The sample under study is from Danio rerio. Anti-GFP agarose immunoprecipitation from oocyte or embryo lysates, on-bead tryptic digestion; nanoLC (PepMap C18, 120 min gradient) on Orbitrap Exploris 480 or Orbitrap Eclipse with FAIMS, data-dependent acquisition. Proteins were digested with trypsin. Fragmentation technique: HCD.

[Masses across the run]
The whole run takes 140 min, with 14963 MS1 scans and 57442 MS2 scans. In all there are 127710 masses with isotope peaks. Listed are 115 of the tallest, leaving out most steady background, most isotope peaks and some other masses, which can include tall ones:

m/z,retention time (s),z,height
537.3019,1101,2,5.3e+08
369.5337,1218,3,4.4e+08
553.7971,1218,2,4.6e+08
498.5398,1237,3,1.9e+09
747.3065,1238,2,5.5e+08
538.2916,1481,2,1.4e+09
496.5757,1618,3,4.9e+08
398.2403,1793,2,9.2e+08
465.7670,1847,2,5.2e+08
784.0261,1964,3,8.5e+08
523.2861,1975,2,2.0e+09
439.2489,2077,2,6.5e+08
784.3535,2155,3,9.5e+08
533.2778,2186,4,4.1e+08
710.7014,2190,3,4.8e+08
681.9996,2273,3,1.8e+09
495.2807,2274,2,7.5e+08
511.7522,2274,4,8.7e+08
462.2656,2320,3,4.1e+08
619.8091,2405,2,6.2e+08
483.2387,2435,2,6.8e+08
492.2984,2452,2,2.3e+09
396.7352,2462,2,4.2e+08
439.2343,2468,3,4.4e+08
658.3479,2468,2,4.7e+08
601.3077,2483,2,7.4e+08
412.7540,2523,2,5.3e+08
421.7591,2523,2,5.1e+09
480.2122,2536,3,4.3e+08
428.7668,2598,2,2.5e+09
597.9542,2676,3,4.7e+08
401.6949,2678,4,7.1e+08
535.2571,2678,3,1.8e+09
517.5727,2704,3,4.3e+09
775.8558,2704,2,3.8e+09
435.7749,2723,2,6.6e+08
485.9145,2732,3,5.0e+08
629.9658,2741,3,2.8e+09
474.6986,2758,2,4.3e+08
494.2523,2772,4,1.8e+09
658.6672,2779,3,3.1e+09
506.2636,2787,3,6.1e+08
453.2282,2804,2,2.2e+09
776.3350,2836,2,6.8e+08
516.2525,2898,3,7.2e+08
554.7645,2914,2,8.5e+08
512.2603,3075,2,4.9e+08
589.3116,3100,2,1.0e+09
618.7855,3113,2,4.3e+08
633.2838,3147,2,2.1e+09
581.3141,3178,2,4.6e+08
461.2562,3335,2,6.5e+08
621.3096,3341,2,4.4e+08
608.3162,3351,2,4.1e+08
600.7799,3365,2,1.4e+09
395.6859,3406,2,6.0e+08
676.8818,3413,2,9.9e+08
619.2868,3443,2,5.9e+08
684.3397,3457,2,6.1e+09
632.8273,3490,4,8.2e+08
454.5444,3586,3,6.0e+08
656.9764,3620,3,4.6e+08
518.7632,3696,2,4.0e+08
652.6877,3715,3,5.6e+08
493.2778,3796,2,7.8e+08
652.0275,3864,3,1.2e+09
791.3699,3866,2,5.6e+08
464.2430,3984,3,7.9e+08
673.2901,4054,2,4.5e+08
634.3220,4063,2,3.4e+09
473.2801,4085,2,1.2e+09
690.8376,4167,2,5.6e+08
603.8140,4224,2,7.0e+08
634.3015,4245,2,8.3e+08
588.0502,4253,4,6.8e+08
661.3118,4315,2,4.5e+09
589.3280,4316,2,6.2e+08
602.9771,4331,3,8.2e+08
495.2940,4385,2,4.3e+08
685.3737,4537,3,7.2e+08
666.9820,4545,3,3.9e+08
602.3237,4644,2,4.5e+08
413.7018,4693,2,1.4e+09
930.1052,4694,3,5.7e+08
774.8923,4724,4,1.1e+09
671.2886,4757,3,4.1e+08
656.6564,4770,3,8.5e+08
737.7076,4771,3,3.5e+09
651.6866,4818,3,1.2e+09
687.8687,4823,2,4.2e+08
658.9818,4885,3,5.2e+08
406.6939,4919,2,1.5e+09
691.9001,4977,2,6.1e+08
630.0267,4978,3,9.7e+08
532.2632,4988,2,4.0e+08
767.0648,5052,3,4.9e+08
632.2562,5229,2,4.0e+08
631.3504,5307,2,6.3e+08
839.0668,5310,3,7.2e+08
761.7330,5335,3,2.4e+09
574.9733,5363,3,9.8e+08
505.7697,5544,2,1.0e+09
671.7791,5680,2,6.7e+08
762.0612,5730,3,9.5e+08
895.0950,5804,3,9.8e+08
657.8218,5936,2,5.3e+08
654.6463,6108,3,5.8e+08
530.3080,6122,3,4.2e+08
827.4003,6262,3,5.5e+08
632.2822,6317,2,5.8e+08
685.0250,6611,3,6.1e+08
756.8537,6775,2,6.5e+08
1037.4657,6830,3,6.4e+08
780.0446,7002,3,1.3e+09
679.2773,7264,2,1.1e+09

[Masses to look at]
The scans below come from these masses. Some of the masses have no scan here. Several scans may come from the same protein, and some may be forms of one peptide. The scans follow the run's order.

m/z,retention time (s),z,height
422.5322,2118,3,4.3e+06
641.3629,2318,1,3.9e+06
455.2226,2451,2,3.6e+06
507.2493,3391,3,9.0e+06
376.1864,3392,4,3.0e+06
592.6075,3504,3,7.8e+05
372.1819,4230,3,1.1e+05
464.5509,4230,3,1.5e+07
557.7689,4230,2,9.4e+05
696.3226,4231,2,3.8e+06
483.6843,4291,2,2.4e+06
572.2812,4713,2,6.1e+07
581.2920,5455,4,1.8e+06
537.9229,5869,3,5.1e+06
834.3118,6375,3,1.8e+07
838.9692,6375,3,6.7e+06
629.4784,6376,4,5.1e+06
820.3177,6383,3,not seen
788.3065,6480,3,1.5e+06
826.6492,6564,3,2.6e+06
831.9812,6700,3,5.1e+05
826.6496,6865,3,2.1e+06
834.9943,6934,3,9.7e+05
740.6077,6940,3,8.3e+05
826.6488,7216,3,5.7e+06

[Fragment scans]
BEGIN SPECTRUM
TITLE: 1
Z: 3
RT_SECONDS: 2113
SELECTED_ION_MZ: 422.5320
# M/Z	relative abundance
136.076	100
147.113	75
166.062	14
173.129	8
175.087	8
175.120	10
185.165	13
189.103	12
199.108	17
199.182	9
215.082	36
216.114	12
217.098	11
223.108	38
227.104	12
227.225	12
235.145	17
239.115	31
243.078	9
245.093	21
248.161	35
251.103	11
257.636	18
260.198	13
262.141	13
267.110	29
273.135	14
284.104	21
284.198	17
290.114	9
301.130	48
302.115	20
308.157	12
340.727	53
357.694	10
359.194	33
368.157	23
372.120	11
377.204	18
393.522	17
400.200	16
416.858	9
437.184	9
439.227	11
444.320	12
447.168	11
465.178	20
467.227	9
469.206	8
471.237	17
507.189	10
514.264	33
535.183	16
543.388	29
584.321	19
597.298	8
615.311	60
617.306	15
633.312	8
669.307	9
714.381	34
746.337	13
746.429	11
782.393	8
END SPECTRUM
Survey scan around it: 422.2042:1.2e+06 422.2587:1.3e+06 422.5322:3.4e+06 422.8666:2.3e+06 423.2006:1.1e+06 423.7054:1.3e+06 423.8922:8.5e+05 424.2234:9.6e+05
Ion assignments:
  136.08 immonium Y
  147.11 y1
  615.31 y5
  223.11 int. SY-28
  248.16 y2
  714.38 y6
  359.19 y3-18
  514.26 y4
  239.12 int. TH
  267.11 int. HE
  368.16 int. THE
  284.10 b3-18
  245.09 b2
  302.12 b3
  377.20 y3
  257.64 y4^2
  535.18 b5-17
  308.16 y5^2
  217.10 a2
  372.12 b4-17
  439.23 y7^2
  251.10 int. SY
  357.69 y6^2
  416.86 p-17^3
  467.23 int. VTHE
  469.21 int. THET
  597.30 y5-18
Peptide: N(-nh3)FGSYVTHETK
Confidence: 0.70
From: Dynein light chain (dynll2a, Q7SZP6), if the peptide is right

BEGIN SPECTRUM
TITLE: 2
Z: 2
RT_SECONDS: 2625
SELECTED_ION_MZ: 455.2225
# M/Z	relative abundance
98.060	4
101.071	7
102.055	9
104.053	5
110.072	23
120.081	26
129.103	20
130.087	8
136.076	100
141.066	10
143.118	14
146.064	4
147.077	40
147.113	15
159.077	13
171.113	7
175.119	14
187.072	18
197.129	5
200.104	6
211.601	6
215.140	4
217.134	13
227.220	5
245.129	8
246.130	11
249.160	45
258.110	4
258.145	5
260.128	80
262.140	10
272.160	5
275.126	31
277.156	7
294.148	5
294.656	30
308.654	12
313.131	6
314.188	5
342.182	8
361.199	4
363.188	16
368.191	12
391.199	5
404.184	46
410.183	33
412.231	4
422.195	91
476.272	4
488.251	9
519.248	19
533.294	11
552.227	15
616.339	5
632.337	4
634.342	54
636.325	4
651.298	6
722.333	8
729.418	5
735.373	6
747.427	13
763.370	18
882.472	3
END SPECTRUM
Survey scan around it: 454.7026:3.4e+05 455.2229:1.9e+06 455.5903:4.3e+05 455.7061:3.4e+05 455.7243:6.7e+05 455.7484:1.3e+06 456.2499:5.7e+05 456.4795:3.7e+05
Ion assignments: nothing assigned
Peptide: unidentified

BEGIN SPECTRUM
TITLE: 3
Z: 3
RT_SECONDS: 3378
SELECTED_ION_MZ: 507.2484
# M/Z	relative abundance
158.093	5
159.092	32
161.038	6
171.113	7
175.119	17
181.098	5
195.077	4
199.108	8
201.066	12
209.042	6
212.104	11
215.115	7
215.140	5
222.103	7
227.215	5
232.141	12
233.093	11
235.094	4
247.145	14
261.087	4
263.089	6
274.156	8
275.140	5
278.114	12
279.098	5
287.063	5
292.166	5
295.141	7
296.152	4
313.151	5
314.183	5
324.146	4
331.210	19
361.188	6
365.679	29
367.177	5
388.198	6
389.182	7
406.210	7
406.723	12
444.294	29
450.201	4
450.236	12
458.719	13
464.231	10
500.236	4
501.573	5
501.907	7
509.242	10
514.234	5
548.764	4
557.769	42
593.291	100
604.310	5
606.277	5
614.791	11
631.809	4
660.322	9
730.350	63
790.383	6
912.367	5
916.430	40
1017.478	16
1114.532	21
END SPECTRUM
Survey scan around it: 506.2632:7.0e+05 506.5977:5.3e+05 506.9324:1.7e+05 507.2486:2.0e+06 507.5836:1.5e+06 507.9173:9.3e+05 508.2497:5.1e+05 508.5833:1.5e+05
Ion assignments:
  593.29 y5
  730.35 y6
  557.77 y9^2
  916.43 y7
  159.09 immonium W
  365.68 y6^2
  444.29 y4
  1114.53 y9
  331.21 y3
  175.12 y1
  1017.48 y8
  458.72 y7^2
  278.11 int. YN
  232.14 y2
  212.10 int. NP
  614.79 y10^2
  464.23 b7^2
  509.24 y8^2
  199.11 int. PT
  274.16 b2-18
  171.11 int. PT-28
  501.91 p-17^3 iso1
  215.12 y2-17
  389.18 b3-17
  295.14 int. NPT-18
  406.21 b3
  388.20 b3-18
  263.09 int. C[+45.9877]I
  790.38 b6
  181.10 int. PT-18
  501.57 p-17^3
  275.14 b2-17
  158.09 y1-17
  314.18 y3-17
  313.15 int. NPT
  292.17 b2
  287.06 int. HC[+45.9877]
  604.31 b5
  606.28 y10-17^2
  296.15 int. WH-28
  324.15 int. WH
  548.76 y9-18^2
  450.20 y7-17^2
  235.09 int. C[+45.9877]I-28
  500.24 y8-18^2
Peptide: KYNPTWHC[+45.9877]IVGR
Confidence: 0.90
From: Dynein light chain (dynll2a, Q7SZP6)

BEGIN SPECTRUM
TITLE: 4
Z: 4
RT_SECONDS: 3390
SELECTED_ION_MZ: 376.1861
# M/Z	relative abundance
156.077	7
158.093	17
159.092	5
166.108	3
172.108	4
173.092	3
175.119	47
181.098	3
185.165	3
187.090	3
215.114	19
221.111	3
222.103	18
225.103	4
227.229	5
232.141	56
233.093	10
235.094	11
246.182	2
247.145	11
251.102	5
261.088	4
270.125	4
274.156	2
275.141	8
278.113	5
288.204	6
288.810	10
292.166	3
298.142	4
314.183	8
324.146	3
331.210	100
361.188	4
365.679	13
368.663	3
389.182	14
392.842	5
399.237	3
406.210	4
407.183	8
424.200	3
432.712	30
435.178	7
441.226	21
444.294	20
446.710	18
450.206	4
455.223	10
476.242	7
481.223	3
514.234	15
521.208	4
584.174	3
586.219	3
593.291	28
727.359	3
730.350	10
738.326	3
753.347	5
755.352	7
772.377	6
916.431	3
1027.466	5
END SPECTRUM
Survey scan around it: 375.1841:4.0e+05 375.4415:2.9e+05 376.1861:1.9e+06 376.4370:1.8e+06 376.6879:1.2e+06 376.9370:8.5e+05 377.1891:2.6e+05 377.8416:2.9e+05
Ion assignments:
  331.21 y3
  232.14 y2
  175.12 y1
  593.29 y5
  444.29 y4
  215.11 y2-17
  446.71 b7-17^2
  158.09 y1-17
  389.18 b3-17
  365.68 y6^2
  730.35 y6
  455.22 b7^2
  314.18 y3-17
  407.18 int. T[-18.0106]WH
  275.14 b2-17
  755.35 b6-17
  772.38 b6
  159.09 immonium W
  278.11 int. YN
  270.13 int. T[-18.0106]W
  521.21 b8-17^2
  406.21 b3
  450.21 y7-17^2
  292.17 b2
  916.43 y7
  424.20 b10^3
  166.11 y3^2
  324.15 int. WH
  181.10 int. PT[-18.0106]
  481.22 int. NPT[-18.0106]W
  274.16 b2-18
Peptide: KYNPT[-18.0106]WHC[+45.9877]IVGR
Confidence: 0.40
From: Dynein light chain (dynll2a, Q7SZP6), if the peptide is right

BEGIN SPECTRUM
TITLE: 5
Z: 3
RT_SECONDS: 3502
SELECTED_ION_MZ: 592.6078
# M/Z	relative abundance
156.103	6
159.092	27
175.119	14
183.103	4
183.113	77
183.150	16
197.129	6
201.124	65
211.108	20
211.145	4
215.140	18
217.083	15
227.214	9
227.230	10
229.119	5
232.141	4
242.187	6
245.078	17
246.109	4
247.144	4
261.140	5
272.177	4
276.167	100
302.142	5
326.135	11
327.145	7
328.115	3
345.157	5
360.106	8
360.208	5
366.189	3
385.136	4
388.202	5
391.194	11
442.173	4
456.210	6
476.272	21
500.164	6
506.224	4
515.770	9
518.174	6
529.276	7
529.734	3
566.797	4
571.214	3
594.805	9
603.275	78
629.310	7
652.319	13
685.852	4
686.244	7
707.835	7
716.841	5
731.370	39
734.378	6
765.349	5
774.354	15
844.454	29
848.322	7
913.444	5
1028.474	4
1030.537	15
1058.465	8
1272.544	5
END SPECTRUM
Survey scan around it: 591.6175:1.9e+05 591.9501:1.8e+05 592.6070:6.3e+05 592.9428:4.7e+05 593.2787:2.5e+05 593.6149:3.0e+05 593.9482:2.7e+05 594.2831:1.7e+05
Ion assignments:
  276.17 y2
  603.28 y5
  201.12 a2
  731.37 y6
  844.45 y7
  159.09 immonium W
  211.11 b2-18
  245.08 int. DE
  774.35 y13^2
  217.08 int. DT
  1030.54 y8
  175.12 y1
  652.32 y11^2
  326.14 b3-18
  391.19 y3
  515.77 y8^2
  594.81 y10^2
  360.11 int. DED
  707.84 y12-18^2
  327.15 int. GTW-18
  242.19 int. LK
  456.21 int. KPDD
  229.12 b2
  765.35 y13-18^2
  716.84 y12^2
  302.14 y5^2
  345.16 int. GTW
  506.22 y4
  328.12 int. PDD
  366.19 y6^2
Peptide: EVDEDGTWLKPDDTR
Confidence: 0.99
From: Josephin-2 (josd2, Q803C0)

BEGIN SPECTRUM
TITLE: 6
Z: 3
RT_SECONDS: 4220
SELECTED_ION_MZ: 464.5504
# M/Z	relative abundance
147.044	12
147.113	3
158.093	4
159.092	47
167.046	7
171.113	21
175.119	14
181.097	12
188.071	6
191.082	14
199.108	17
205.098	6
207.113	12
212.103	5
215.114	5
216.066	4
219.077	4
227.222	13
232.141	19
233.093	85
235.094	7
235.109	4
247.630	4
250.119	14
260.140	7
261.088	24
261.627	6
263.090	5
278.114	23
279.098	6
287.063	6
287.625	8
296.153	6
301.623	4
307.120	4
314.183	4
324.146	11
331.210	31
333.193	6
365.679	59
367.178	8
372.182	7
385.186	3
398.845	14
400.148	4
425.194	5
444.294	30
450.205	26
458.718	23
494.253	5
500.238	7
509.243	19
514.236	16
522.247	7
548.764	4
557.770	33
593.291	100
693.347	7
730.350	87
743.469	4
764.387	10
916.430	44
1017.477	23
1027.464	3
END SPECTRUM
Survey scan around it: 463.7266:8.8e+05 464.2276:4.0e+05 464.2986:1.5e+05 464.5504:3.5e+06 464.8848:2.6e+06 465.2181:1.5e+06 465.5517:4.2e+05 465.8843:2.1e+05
Compared with scan 3, the neutral mass is about 128.09 Da lighter. Shared peaks include scan 3's y5, y6, y6^2, y7, y7^2, y8, y8^2 and y9^2. Moved by the same mass: scan 3's b3 to 278.11 (b2 here).
Ion assignments:
  593.29 y5
  730.35 y6
  365.68 y6^2
  159.09 immonium W
  916.43 y7
  557.77 y9^2
  331.21 y3
  444.29 y4
  450.21 y7-17^2
  261.09 b2-17
  278.11 b2
  458.72 y7^2
  1017.48 y8
  171.11 int. PT-28
  232.14 y2
  509.24 y8^2
  199.11 int. PT
  250.12 a2
  175.12 y1
  181.10 int. PT-18
  324.15 int. WH
  367.18 int. PTW-18
  235.09 int. C[+45.9877]I-28
  372.18 y9^3
  522.25 int. PTWH
  500.24 y8-18^2
  287.06 int. HC[+45.9877]
  296.15 int. WH-28
  425.19 int. TWH
  263.09 int. C[+45.9877]I
  215.11 y2-17
  212.10 int. NP
  158.09 y1-17
  314.18 y3-17
  548.76 y9-18^2
  400.15 int. HC[+45.9877]I
  385.19 int. PTW
Peptide: YNPTWHC[+45.9877]IVGR
Confidence: 0.90
From: Dynein light chain (dynll2a, Q7SZP6)

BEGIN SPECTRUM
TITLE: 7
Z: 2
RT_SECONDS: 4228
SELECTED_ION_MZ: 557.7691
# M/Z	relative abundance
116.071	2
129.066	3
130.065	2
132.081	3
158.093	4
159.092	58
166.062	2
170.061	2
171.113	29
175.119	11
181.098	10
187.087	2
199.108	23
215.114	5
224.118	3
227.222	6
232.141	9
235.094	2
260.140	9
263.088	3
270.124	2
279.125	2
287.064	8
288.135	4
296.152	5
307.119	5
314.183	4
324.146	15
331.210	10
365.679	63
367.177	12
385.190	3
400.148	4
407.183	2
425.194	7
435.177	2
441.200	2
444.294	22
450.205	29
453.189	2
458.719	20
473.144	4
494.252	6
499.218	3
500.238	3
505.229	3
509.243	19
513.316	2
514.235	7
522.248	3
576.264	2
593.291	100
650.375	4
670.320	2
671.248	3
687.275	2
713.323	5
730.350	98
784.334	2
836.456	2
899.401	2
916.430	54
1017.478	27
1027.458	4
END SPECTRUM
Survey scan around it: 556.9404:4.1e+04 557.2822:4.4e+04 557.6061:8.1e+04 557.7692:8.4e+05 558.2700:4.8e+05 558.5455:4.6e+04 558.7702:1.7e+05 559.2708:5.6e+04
Relative to scan 6, this peptide measures about 277.11 Da lighter. The two peak together, so the shorter may have broken off the longer in the ion source. Shared peaks include scan 6's y4, y5, y6, y6^2, y7, y7^2, y8 and y8^2.
Ion assignments:
  593.29 y5
  730.35 y6
  365.68 y6^2
  159.09 immonium W
  916.43 y7
  450.21 y7-17^2
  171.11 a2
  1017.48 y8
  199.11 b2
  444.29 y4
  458.72 y7^2
  509.24 y8^2
  324.15 int. WH
  367.18 b3-18
  175.12 y1
  181.10 b2-18
  331.21 y3
  232.14 y2
  260.14 int. TW-28
  287.06 int. HC[+45.9877]
  425.19 int. TWH
  494.25 a4
  296.15 int. WH-28
  713.32 y6-17
  215.11 y2-17
  288.14 int. TW
  158.09 y1-17
  473.14 int. WHC[+45.9877]
  400.15 int. HC[+45.9877]I
  314.18 y3-17
  263.09 int. C[+45.9877]I
  499.22 int. HC[+45.9877]IV
  671.25 b5
  522.25 b4
  500.24 y8-18^2
  385.19 b3
  784.33 b6
  899.40 y7-17
  270.12 int. TW-18
  576.26 y5-17
  407.18 int. TWH-18
  235.09 int. C[+45.9877]I-28
Peptide: PTWHC[+45.9877]IVGR
Confidence: 0.90
From: Dynein light chain (dynll2a, Q7SZP6)

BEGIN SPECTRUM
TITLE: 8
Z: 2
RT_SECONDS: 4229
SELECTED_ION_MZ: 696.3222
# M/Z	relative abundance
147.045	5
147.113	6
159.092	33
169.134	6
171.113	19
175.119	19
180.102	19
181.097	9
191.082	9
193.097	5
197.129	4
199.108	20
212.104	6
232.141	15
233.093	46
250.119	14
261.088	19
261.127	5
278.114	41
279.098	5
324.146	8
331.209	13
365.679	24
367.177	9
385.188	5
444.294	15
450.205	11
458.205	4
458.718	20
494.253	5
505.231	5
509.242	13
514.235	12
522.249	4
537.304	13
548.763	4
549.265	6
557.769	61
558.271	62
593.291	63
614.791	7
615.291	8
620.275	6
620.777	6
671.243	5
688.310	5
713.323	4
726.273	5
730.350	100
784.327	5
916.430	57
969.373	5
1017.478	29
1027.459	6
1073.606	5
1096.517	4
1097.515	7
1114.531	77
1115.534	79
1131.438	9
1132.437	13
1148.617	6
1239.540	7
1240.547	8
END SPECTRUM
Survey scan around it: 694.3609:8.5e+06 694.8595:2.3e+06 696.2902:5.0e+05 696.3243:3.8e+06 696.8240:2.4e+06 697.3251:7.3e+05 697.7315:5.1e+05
The same neutral mass as scan 6, at another charge and at about the same time. The peaks in common include scan 6's y5, y6, y6^2, y7, y7^2, y8, y8^2 and y9^2.
Ion assignments:
  730.35 y6
  1115.53 y9 iso1
  1114.53 y9
  593.29 y5
  558.27 y9^2 iso1
  557.77 y9^2
  916.43 y7
  278.11 b2
  159.09 immonium W
  1017.48 y8
  365.68 y6^2
  199.11 int. PT
  458.72 y7^2
  171.11 int. PT-28
  175.12 y1
  261.09 b2-17
  444.29 y4
  232.14 y2
  250.12 a2
  331.21 y3
  509.24 y8^2
  450.21 y7-17^2
  367.18 int. PTW-18
  181.10 int. PT-18
  615.29 y10^2 iso1
  324.15 int. WH
  614.79 y10^2
  212.10 int. NP
  549.27 y9-18^2 iso1
  671.24 int. PTWHC[+45.9877]
  784.33 int. PTWHC[+45.9877]I
  385.19 int. PTW
  522.25 int. PTWH
  458.21 b4-18
  548.76 y9-18^2
  713.32 y6-17
  1096.52 y9-18
Peptide: YNPTWHC[+45.9877]IVGR
Confidence: 0.90
From: Dynein light chain (dynll2a, Q7SZP6)

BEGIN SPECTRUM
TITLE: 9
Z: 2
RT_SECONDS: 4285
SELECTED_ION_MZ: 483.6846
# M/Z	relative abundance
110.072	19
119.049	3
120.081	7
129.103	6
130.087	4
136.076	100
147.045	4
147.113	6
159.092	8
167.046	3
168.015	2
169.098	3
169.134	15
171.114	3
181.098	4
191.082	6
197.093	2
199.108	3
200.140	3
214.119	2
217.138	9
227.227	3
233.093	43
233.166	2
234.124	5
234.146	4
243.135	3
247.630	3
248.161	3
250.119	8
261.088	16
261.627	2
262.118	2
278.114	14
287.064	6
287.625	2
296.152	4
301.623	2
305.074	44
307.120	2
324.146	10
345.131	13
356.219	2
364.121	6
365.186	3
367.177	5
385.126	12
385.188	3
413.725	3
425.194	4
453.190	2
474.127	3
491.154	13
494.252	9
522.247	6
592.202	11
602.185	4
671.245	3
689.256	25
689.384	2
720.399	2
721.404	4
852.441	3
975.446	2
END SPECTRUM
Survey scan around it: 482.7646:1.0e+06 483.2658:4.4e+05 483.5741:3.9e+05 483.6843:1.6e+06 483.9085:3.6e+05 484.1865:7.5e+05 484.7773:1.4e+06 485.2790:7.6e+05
Against scan 6, this peptide measures about 425.27 Da lighter. The peaks in common include scan 6's b2. Shifted by that mass, divided by the ion's charge: scan 6's y5 to 168.02 (y1 here), y6 to 305.07 (y2 here), y7 to 491.15 (y3 here), y8 to 592.20 (y4 here), y9^2 to 345.13 (y5^2 here).
Ion assignments:
  136.08 immonium Y
  305.07 y2
  689.26 y5
  110.07 immonium H
  261.09 b2-17
  278.11 b2
  491.15 y3
  345.13 y5^2
  592.20 y4
  324.15 int. WH
  250.12 a2
  159.09 immonium W
  522.25 int. PTWH
  287.06 y2-18
  367.18 int. PTW-18
  296.15 int. WH-28
  181.10 int. PT-18
  425.19 int. TWH
  385.19 int. PTW
  199.11 int. PT
  671.25 y5-18
  171.11 int. PT-28
  168.02 y1
Peptide: YNPTWHC[+45.9877]
Confidence: 0.85
From: Dynein light chain (dynll2a, Q7SZP6)

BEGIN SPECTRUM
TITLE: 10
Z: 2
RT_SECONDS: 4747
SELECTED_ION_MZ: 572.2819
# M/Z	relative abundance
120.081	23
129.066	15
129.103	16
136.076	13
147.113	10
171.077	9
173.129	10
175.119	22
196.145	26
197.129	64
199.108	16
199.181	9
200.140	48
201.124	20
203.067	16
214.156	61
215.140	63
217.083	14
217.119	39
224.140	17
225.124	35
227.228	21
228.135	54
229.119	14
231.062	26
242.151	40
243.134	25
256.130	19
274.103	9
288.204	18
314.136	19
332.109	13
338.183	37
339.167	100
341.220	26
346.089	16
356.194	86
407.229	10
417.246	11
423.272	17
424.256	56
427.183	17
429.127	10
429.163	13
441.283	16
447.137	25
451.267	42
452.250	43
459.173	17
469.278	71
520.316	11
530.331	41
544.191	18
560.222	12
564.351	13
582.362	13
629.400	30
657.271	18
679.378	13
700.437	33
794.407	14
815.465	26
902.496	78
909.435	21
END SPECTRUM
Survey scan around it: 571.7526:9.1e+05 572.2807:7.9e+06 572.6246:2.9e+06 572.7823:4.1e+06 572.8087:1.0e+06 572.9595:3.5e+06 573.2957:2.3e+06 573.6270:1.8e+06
Ion assignments: nothing assigned
Peptide: unknown
Part of the spectrum fits: ELSDAVLELR (2+, m/z 572.82): y1 175.12, b2 243.13, y2 288.20, y3 417.25, y4 530.33, y5 629.40, y6 700.44, y7 815.47, y8 902.50

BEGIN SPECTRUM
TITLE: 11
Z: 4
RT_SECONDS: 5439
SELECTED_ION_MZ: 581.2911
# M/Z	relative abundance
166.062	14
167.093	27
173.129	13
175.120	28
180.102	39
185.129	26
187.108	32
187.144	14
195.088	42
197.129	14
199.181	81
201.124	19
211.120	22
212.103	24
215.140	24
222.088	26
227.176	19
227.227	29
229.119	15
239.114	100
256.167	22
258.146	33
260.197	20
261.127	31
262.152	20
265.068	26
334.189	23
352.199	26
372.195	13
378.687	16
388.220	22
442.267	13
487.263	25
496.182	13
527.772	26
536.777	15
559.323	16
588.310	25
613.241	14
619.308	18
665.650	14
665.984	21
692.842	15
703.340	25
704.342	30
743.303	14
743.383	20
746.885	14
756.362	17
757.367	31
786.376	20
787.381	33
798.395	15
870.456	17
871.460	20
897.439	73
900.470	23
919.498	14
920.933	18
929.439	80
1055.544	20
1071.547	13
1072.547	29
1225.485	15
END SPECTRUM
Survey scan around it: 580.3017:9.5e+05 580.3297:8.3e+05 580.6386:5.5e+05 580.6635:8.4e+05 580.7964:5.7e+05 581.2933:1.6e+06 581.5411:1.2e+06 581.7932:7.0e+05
Ion assignments: nothing assigned
Peptide: none found
Part of the spectrum fits: SVALAILPGTLDTPTNR (3+, m/z 580.33): y1 175.12, b2 187.11, b3 258.15, b5 442.27, y4 487.26, y5 588.31, y6 703.34, y10 1071.55

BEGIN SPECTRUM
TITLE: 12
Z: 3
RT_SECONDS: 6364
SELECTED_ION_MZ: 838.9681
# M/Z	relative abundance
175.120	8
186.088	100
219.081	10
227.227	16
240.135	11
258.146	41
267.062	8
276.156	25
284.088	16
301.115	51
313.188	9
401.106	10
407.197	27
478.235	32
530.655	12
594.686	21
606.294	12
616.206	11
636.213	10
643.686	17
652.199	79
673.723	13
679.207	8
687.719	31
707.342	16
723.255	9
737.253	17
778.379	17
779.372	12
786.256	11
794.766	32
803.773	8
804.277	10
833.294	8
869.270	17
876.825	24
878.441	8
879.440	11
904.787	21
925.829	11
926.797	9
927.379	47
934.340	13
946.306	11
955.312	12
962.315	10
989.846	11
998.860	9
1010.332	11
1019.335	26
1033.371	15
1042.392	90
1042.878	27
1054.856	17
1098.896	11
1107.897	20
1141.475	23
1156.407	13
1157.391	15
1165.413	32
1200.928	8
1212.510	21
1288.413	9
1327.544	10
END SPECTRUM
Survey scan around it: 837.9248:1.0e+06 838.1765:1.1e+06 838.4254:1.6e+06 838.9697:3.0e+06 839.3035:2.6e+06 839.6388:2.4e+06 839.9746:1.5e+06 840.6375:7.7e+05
Ion assignments:
  186.09 b2
  301.12 b3
  927.38 y8
  258.15 y2-18
  1165.41 y20^2
  478.24 y4
  407.20 y3
  276.16 y2
  1141.48 y10
  1212.51 y11
  1107.90 y19^2
  778.38 y7
  284.09 b3-17
  707.34 y6
  1033.37 y18-18^2
  934.34 y16^2
  1156.41 y20-18^2
  606.29 y5
  989.85 y17-18^2
  925.83 y16-17^2
  1098.90 y19-18^2
  1327.54 y12
  219.08 int. MS
  998.86 y17^2
  1200.93 y21^2
  833.29 p-17^3
Peptide: NADMSEDMQQDAVDC(mmts)ATQAMEK, carrying a calcium ion in place of two protons (+37.947 Da) at an undetermined site
Confidence: 0.40
From: Dynein light chain (dynll2a, Q7SZP6), if the peptide is right

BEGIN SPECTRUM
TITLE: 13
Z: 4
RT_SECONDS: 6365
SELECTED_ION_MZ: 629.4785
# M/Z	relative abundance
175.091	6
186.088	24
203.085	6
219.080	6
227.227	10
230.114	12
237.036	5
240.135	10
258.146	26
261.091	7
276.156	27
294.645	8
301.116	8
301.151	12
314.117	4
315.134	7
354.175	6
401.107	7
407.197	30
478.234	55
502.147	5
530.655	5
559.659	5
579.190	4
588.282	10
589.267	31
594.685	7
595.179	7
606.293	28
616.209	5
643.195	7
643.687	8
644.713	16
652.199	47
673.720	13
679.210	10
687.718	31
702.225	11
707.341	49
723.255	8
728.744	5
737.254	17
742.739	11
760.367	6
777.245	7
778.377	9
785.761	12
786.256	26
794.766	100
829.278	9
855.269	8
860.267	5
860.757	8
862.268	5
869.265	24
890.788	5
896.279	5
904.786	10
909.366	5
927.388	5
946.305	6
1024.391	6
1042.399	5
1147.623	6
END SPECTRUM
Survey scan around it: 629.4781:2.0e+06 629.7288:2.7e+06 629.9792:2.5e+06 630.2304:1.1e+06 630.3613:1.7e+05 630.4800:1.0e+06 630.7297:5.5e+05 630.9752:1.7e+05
Ion assignments:
  478.23 y4
  707.34 y6
  589.27 y5-17
  407.20 y3
  606.29 y5
  276.16 y2
  258.15 y2-18
  186.09 b2
  301.15 int. ATQ
  588.28 y5-18
  778.38 y7
  294.65 y5-18^2
  301.12 b3
  1024.39 y9-18
  760.37 y7-18
  354.18 y6^2
  1042.40 y9
  909.37 y8-18
Peptide: NADMSEDMQQDAVDC(mmts)ATQAMEK + a calcium ion in place of two protons (+37.947 Da) (site open)
Confidence: 0.40
From: Dynein light chain (dynll2a, Q7SZP6), if the peptide is right

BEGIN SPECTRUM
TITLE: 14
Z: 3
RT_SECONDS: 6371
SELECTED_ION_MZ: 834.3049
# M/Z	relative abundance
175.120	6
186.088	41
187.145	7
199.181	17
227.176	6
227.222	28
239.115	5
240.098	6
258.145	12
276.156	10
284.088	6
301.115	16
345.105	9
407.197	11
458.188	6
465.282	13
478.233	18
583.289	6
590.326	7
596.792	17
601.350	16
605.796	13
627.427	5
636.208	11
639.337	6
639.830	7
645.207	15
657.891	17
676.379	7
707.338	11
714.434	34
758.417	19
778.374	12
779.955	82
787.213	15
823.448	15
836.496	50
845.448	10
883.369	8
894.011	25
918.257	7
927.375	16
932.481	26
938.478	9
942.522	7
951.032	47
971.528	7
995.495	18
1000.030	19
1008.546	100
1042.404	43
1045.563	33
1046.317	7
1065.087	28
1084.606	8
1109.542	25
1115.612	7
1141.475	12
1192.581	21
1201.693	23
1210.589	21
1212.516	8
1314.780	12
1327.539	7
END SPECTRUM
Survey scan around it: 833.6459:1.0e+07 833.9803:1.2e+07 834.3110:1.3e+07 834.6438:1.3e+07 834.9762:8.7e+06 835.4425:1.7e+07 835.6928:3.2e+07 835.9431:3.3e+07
Ion assignments:
  1042.40 y9
  186.09 b2
  478.23 y4
  927.38 y8
  301.12 b3
  787.21 b7
  258.15 y2-18
  778.37 y7
  1141.48 y10
  407.20 y3
  707.34 y6
  276.16 y2
  1212.52 y11
  1046.32 b9
  918.26 b8
  1327.54 y12
  284.09 b3-17
Peptide: NADMSEDMQQDAVDC(mmts)ATQAMEK plus an aluminium ion in place of three protons (+23.958 Da), site not determined
Confidence: 0.40
From: Dynein light chain (dynll2a, Q7SZP6), if the peptide is right

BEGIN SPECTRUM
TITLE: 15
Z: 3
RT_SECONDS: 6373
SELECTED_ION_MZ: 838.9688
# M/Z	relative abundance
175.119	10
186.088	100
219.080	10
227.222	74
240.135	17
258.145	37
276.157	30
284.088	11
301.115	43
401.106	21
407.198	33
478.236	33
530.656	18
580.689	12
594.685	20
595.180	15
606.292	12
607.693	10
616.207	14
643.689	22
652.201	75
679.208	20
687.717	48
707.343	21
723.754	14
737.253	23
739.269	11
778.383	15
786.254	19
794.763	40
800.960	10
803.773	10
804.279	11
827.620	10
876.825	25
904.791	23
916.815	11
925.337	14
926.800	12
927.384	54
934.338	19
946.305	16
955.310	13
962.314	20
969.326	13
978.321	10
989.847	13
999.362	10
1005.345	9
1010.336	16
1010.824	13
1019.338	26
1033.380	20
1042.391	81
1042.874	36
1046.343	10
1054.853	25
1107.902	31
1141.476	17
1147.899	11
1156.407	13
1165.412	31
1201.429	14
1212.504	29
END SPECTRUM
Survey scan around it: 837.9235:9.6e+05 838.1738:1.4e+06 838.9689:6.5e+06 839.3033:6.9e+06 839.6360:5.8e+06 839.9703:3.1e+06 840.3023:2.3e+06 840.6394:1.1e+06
Ion assignments:
  186.09 b2
  927.38 y8
  301.12 b3
  258.15 y2-18
  478.24 y4
  407.20 y3
  1165.41 y20^2
  1107.90 y19^2
  276.16 y2
  1212.50 y11
  707.34 y6
  1033.38 y18-18^2
  934.34 y16^2
  1141.48 y10
  778.38 y7
  925.34 y16-18^2
  1156.41 y20-18^2
  989.85 y17-18^2
  606.29 y5
  284.09 b3-17
  800.96 y21^3
  219.08 int. MS
Peptide: NADMSEDMQQDAVDC(mmts)ATQAMEK + a calcium ion in place of two protons (+37.947 Da) (site open)
Confidence: 0.40
From: Dynein light chain (dynll2a, Q7SZP6), if the peptide is right

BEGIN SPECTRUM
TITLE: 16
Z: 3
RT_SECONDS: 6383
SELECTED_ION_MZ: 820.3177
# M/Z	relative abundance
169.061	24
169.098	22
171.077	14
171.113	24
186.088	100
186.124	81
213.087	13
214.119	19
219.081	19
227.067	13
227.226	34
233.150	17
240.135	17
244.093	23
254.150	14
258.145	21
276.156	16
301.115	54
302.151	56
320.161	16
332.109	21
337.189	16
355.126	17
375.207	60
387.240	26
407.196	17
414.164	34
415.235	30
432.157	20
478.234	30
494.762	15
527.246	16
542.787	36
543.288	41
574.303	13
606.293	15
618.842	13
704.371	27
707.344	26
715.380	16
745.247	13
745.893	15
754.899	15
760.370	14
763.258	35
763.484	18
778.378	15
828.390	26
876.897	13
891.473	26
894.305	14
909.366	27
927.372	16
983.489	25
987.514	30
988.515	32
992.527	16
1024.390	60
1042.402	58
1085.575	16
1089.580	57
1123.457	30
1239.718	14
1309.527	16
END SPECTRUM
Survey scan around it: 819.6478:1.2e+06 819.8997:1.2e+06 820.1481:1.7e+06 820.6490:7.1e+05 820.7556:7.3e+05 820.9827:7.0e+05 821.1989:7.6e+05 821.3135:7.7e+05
Ion assignments:
  186.09 b2
  1024.39 y9
  301.12 b3
  763.26 b7
  478.23 y4
  1123.46 y10
  909.37 y8-18
  707.34 y6
  169.06 b2-17
  332.11 int. SED
  258.15 y2-18
  432.16 b4
  407.20 y3
  927.37 y8
  276.16 y2
  1309.53 y12
  778.38 y7
  606.29 y5
  894.31 b8
  760.37 y7-18
  745.25 b7-18
Peptide: NADMSEDMQQDAVD[-18.0106]C[+45.9877]ATQAMEK
Confidence: 0.30
From: Dynein light chain (dynll2a, Q7SZP6), if the peptide is right

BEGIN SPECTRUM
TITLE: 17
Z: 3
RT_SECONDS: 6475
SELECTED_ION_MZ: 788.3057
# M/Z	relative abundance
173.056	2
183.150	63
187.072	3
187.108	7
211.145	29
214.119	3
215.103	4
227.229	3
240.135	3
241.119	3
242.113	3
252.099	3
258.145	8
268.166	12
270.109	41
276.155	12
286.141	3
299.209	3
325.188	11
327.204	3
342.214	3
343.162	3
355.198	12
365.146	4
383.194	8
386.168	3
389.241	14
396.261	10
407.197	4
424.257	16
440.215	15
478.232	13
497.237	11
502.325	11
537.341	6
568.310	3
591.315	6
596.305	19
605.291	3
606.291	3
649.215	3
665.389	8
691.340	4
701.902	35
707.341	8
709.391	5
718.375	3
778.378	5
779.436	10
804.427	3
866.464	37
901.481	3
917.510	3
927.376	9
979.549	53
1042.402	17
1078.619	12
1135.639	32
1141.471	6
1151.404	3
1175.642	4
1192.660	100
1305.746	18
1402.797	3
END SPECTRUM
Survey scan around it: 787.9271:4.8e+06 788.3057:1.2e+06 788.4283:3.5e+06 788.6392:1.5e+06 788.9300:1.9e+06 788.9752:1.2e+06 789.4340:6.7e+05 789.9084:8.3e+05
Ion assignments:
  1042.40 y9
  478.23 y4
  276.16 y2
  927.38 y8
  707.34 y6
  258.15 y2-18
  1141.47 y10
  778.38 y7
  407.20 y3
  606.29 y5
  649.22 b6
  187.07 b2
  1151.40 b10
Peptide: ADMSEDMQQDAVDC[+45.9877]ATQAMEK
Confidence: 0.90
From: Dynein light chain (dynll2a, Q7SZP6)

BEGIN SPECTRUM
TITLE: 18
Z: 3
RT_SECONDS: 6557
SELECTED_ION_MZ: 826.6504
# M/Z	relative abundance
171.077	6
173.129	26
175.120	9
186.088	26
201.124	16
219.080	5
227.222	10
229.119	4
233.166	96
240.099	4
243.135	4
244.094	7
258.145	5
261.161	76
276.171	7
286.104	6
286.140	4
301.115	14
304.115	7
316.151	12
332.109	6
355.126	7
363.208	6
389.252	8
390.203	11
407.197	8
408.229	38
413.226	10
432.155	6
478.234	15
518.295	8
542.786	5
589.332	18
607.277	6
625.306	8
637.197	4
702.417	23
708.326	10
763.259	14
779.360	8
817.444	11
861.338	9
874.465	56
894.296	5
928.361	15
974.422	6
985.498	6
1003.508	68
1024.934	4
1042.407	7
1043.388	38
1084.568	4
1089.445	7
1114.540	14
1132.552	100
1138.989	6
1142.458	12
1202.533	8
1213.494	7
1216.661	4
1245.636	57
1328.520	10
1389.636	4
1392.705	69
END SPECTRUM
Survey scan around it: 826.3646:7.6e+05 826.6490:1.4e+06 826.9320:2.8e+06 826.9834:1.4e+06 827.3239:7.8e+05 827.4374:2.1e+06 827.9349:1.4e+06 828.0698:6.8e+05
Ion assignments:
  1043.39 y9
  186.09 b2
  478.23 y4
  928.36 y8
  301.12 b3
  763.26 b7
  1142.46 y10
  1328.52 y12
  708.33 y6
  407.20 y3
  779.36 y7
  1213.49 y11
  432.16 b4
  607.28 y5
  258.15 y2-18
  894.30 b8
Peptide: NADMSEDMQQDAVDC[+45.9877]ATQ[+0.9840]AMEK
Confidence: 0.90
From: Dynein light chain (dynll2a, Q7SZP6)

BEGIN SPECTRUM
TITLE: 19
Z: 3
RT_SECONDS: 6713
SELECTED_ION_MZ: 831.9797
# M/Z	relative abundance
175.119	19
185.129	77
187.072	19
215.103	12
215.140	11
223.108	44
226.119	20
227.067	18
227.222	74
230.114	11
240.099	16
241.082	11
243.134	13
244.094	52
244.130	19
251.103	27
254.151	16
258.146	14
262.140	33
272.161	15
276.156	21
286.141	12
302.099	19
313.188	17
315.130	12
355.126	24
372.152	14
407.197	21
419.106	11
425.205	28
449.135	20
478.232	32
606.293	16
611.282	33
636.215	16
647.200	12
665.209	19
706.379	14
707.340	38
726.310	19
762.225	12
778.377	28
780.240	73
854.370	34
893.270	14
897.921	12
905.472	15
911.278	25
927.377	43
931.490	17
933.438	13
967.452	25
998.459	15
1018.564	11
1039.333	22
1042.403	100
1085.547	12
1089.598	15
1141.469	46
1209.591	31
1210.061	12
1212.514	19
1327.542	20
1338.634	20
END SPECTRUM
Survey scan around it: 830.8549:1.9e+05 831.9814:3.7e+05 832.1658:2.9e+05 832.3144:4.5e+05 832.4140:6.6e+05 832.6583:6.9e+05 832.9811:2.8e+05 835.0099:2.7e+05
Compared with scan 17, the neutral mass is about 131.02 Da heavier. Recurring here: that scan's y3, y4, y5, y6, y7, y8, y9 and y10. Moved by the same mass: scan 17's b6 to 780.24 (b7 here).
Ion assignments:
  1042.40 y9
  780.24 b7
  244.09 int. QD
  1141.47 y10
  927.38 y8
  707.34 y6
  478.23 y4
  778.38 y7
  911.28 b8
  1039.33 b9
  276.16 y2
  407.20 y3
  449.14 b4
  1327.54 y12
  302.10 b3
  665.21 b6
  1212.51 y11
  187.07 b2
  606.29 y5
  258.15 y2-18
  893.27 b8-18
  372.15 int. QQD
  215.10 int. VD
  647.20 b6-18
  286.14 int. DAV
  315.13 int. QDA
  762.23 b7-18
  230.11 int. TQ
Peptide: N[+0.9840]ADM[+15.9949]SEDMQQDAVDC[+45.9877]ATQAMEK
Confidence: 0.90
From: Dynein light chain (dynll2a, Q7SZP6)

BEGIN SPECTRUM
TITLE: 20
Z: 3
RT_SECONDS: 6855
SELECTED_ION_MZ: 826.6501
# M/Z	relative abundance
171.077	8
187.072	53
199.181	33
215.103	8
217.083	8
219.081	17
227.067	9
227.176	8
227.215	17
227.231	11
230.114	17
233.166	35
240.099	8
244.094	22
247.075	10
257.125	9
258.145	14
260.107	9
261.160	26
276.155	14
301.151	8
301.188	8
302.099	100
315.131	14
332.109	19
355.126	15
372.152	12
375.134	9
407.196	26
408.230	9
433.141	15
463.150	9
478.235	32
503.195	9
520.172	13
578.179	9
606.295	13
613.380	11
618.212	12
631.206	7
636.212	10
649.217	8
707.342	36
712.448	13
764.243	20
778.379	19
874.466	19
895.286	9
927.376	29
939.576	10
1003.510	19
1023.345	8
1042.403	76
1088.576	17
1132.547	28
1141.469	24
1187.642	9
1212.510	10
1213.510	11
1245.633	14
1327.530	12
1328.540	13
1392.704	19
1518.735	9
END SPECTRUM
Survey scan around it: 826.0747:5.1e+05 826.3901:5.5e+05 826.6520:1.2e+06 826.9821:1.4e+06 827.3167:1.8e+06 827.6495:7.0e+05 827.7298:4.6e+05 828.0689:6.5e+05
Compared with scan 19, this peptide measures about 15.99 Da lighter. The peaks in common include scan 19's y5, y6, y7, y8, y9, y10, y11 and y12. Shifted by that mass: scan 19's b4 to 433.14, b6 to 649.22, b7 to 764.24, b8 to 895.29, b9 to 1023.35.
Ion assignments:
  302.10 b3
  1042.40 y9
  187.07 b2
  707.34 y6
  478.24 y4
  927.38 y8
  407.20 y3
  1141.47 y10
  244.09 int. QD
  764.24 b7
  332.11 int. SED
  778.38 y7
  219.08 int. MS
  230.11 int. TQ
  433.14 b4
  258.15 y2-18
  276.16 y2
  315.13 int. QDA
  606.30 y5
  1328.54 y12 iso1
  520.17 b5
  372.15 int. QQD
  1327.53 y12
  1213.51 y11 iso1
  247.08 int. DM
  1212.51 y11
  895.29 b8
  503.20 int. DMQQ
  463.15 int. DMSE
  260.11 int. MQ
  257.13 int. QQ
  375.13 int. DMQ
  1023.35 b9
  215.10 int. VD
  649.22 b6
  301.15 int. ATQ
  217.08 int. SE
  631.21 b6-18
Peptide: N[+0.9840]ADMSEDMQQDAVDC[+45.9877]ATQAMEK
Confidence: 0.90
From: Dynein light chain (dynll2a, Q7SZP6)

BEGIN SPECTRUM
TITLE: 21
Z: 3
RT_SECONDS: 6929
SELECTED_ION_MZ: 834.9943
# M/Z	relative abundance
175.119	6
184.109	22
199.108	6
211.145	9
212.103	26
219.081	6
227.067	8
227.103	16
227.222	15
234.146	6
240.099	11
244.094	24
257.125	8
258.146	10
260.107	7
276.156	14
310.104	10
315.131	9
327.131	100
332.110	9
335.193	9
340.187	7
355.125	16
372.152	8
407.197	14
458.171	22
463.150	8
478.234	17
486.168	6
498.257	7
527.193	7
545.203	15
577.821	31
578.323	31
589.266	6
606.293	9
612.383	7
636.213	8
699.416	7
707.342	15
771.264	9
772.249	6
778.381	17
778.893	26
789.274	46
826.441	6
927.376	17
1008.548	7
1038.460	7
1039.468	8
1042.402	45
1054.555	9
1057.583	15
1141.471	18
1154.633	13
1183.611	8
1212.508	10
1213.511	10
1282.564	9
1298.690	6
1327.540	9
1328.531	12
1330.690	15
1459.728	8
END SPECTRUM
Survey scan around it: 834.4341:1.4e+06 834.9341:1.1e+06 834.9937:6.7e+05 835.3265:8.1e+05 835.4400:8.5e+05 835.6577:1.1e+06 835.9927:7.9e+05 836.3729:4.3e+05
Ion assignments:
  327.13 b3
  789.27 b7
  1042.40 y9
  212.10 b2
  244.09 int. QD
  184.11 a2
  458.17 b4
  1141.47 y10
  478.23 y4
  927.38 y8
  778.38 y7
  707.34 y6
  545.20 b5
  407.20 y3
  276.16 y2
  1213.51 y11 iso1
  1212.51 y11
  310.10 b3-17
  258.15 y2-18
  332.11 int. SED
  315.13 int. QDA
  771.26 b7-18
  1327.54 y12
  606.29 y5
  463.15 int. DMSE
  257.13 int. QQ
  372.15 int. QQD
  260.11 int. MQ
  527.19 b5-18
  772.25 b7-17
  219.08 int. MS
  589.27 y5-17
Peptide: [+26.0157]-NADMSEDMQQDAVDC[+45.9877]ATQAMEK
Confidence: 0.40
From: Dynein light chain (dynll2a, Q7SZP6), if the peptide is right

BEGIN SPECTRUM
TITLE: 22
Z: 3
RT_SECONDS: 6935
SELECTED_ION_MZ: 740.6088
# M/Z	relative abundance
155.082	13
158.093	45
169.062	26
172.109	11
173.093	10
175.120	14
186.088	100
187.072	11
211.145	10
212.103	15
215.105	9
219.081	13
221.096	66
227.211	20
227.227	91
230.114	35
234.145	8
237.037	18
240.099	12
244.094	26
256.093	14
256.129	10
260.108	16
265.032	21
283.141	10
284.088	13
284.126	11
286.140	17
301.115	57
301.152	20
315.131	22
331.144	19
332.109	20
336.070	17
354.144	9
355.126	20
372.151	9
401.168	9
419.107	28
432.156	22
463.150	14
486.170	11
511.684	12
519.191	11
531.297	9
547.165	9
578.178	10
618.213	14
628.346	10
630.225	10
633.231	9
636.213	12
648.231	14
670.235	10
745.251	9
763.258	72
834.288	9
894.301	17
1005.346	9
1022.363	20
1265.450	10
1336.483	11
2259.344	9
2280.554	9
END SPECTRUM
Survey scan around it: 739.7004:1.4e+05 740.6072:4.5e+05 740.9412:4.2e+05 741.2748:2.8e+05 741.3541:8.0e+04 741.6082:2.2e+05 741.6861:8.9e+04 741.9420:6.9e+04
Relative to scan 18, this peptide measures about 258.12 Da lighter. The peaks in common include that scan's b2, b3, b4, b7 and b8. Shifted by that mass: scan 18's y8 to 670.24 (y6 here).
Ion assignments:
  186.09 b2
  763.26 b7
  221.10 y2
  301.12 b3
  158.09 a2
  230.11 int. TQ
  244.09 int. QD
  169.06 b2-17
  315.13 int. QDA
  432.16 b4
  265.03 int. DC[+45.9877]
  1022.36 b9
  332.11 int. SED
  301.15 int. ATQ
  331.14 y3-18
  237.04 int. DC[+45.9877]-28
  336.07 int. DC[+45.9877]A
  894.30 b8
  286.14 int. DAV
  260.11 int. MQ
  212.10 int. TQ-18
  463.15 int. DMSE
  648.23 b6
  219.08 int. MS
  155.08 int. AT-18
  284.09 b3-17
  1336.48 b12
  519.19 b5
  187.07 int. AD
  670.24 y6
  630.23 b6-18
  173.09 int. AT
  1265.45 b11
  283.14 int. ATQ-18
  372.15 int. QQD
  401.17 int. DAVD
  745.25 b7-18
  215.11 int. VD
Peptide: NADMSEDMQQDAVDC[+45.9877]ATQAM
Confidence: 0.90
From: Dynein light chain (dynll2a, Q7SZP6)

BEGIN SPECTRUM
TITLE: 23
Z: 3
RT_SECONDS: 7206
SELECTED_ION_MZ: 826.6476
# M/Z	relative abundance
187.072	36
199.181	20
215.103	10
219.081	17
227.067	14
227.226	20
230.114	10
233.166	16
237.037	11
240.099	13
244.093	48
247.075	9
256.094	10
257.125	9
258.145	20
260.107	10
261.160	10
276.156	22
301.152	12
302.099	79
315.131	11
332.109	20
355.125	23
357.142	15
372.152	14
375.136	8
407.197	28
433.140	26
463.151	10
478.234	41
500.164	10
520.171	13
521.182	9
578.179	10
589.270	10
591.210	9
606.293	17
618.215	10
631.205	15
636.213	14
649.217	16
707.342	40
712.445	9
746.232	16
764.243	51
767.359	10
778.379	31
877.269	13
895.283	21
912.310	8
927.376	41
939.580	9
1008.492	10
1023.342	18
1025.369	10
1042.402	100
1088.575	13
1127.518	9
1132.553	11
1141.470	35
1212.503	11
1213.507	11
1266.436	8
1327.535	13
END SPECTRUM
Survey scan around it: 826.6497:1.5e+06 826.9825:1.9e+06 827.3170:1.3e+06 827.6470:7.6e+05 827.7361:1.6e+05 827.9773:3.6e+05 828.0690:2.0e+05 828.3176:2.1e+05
Same precursor as scan 20, but 6 min later. The peaks in common include that scan's y5, y6, y7, y8, y9, y10, y11 and y12.
Ion assignments:
  1042.40 y9
  302.10 b3
  764.24 b7
  244.09 int. QD
  478.23 y4
  927.38 y8
  707.34 y6
  187.07 b2
  1141.47 y10
  778.38 y7
  407.20 y3
  433.14 b4
  276.16 y2
  895.28 b8
  332.11 int. SED
  258.15 y2-18
  1023.34 b9
  219.08 int. MS
  606.29 y5
  746.23 b7-18
  649.22 b6
  631.21 b6-18
  372.15 int. QQD
  877.27 b8-18
  520.17 b5
  1327.54 y12
  301.15 int. ATQ
  1213.51 y11 iso1
  1212.50 y11
  315.13 int. QDA
  230.11 int. TQ
  1025.37 y9-17
  463.15 int. DMSE
  589.27 y5-17
  215.10 int. VD
  260.11 int. MQ
  247.08 int. DM
  257.13 int. QQ
  1266.44 b11
  375.14 int. DMQ
Peptide: N[+0.9840]ADMSEDMQQDAVDC[+45.9877]ATQAMEK
Confidence: 0.90
From: Dynein light chain (dynll2a, Q7SZP6)

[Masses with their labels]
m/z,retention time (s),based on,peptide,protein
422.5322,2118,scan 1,N(-nh3)FGSYVTHETK (uncertain),"dynll2a, if the peptide is right"
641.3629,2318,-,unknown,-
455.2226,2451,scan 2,unknown,-
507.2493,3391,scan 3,KYNPTWHC[+45.9877]IVGR,dynll2a
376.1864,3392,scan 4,KYNPT[-18.0106]WHC[+45.9877]IVGR (only a guess),"dynll2a, if the peptide is right"
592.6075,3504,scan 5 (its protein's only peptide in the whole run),EVDEDGTWLKPDDTR,josd2 (rests on one peptide)
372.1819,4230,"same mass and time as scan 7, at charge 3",PTWHC[+45.9877]IVGR,dynll2a
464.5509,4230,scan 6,YNPTWHC[+45.9877]IVGR,dynll2a
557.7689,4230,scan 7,PTWHC[+45.9877]IVGR,dynll2a
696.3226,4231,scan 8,YNPTWHC[+45.9877]IVGR,dynll2a
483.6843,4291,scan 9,YNPTWHC[+45.9877],dynll2a
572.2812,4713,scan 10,unknown,-
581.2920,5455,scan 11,unknown,-
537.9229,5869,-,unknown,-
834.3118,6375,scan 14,"NADMSEDMQQDAVDC(mmts)ATQAMEK plus an aluminium ion in place of three protons (+23.958 Da), site not determined (only a guess)","dynll2a, if the peptide is right"
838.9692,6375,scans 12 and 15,"NADMSEDMQQDAVDC(mmts)ATQAMEK, carrying a calcium ion in place of two protons (+37.947 Da) at an undetermined site (only a guess)","dynll2a, if the peptide is right"
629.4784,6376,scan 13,"NADMSEDMQQDAVDC(mmts)ATQAMEK plus a calcium ion in place of two protons (+37.947 Da), site not determined (only a guess)","dynll2a, if the peptide is right"
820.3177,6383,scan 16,NADMSEDMQQDAVD[-18.0106]C[+45.9877]ATQAMEK (only a guess),"dynll2a, if the peptide is right"
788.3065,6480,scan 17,ADMSEDMQQDAVDC[+45.9877]ATQAMEK,dynll2a
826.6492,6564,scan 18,NADMSEDMQQDAVDC[+45.9877]ATQ[+0.9840]AMEK,dynll2a
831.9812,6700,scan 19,N[+0.9840]ADM[+15.9949]SEDMQQDAVDC[+45.9877]ATQAMEK,dynll2a
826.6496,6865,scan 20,N[+0.9840]ADMSEDMQQDAVDC[+45.9877]ATQAMEK,dynll2a
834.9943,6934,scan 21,[+26.0157]-NADMSEDMQQDAVDC[+45.9877]ATQAMEK (only a guess),"dynll2a, if the peptide is right"
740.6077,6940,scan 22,NADMSEDMQQDAVDC[+45.9877]ATQAM,dynll2a
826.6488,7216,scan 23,N[+0.9840]ADMSEDMQQDAVDC[+45.9877]ATQAMEK,dynll2a

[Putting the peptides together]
- Scans 3, 6, 7, 8, 9, 17, 18, 19, 20, 22 and 23: 7 peptides of Dynein light chain (dynll2a, Q7SZP6). These scans cover residues 36-57 and 75-86 of its 115 residues. Scans 1, 4, 12, 13, 14, 15, 16 and 21 may belong here too.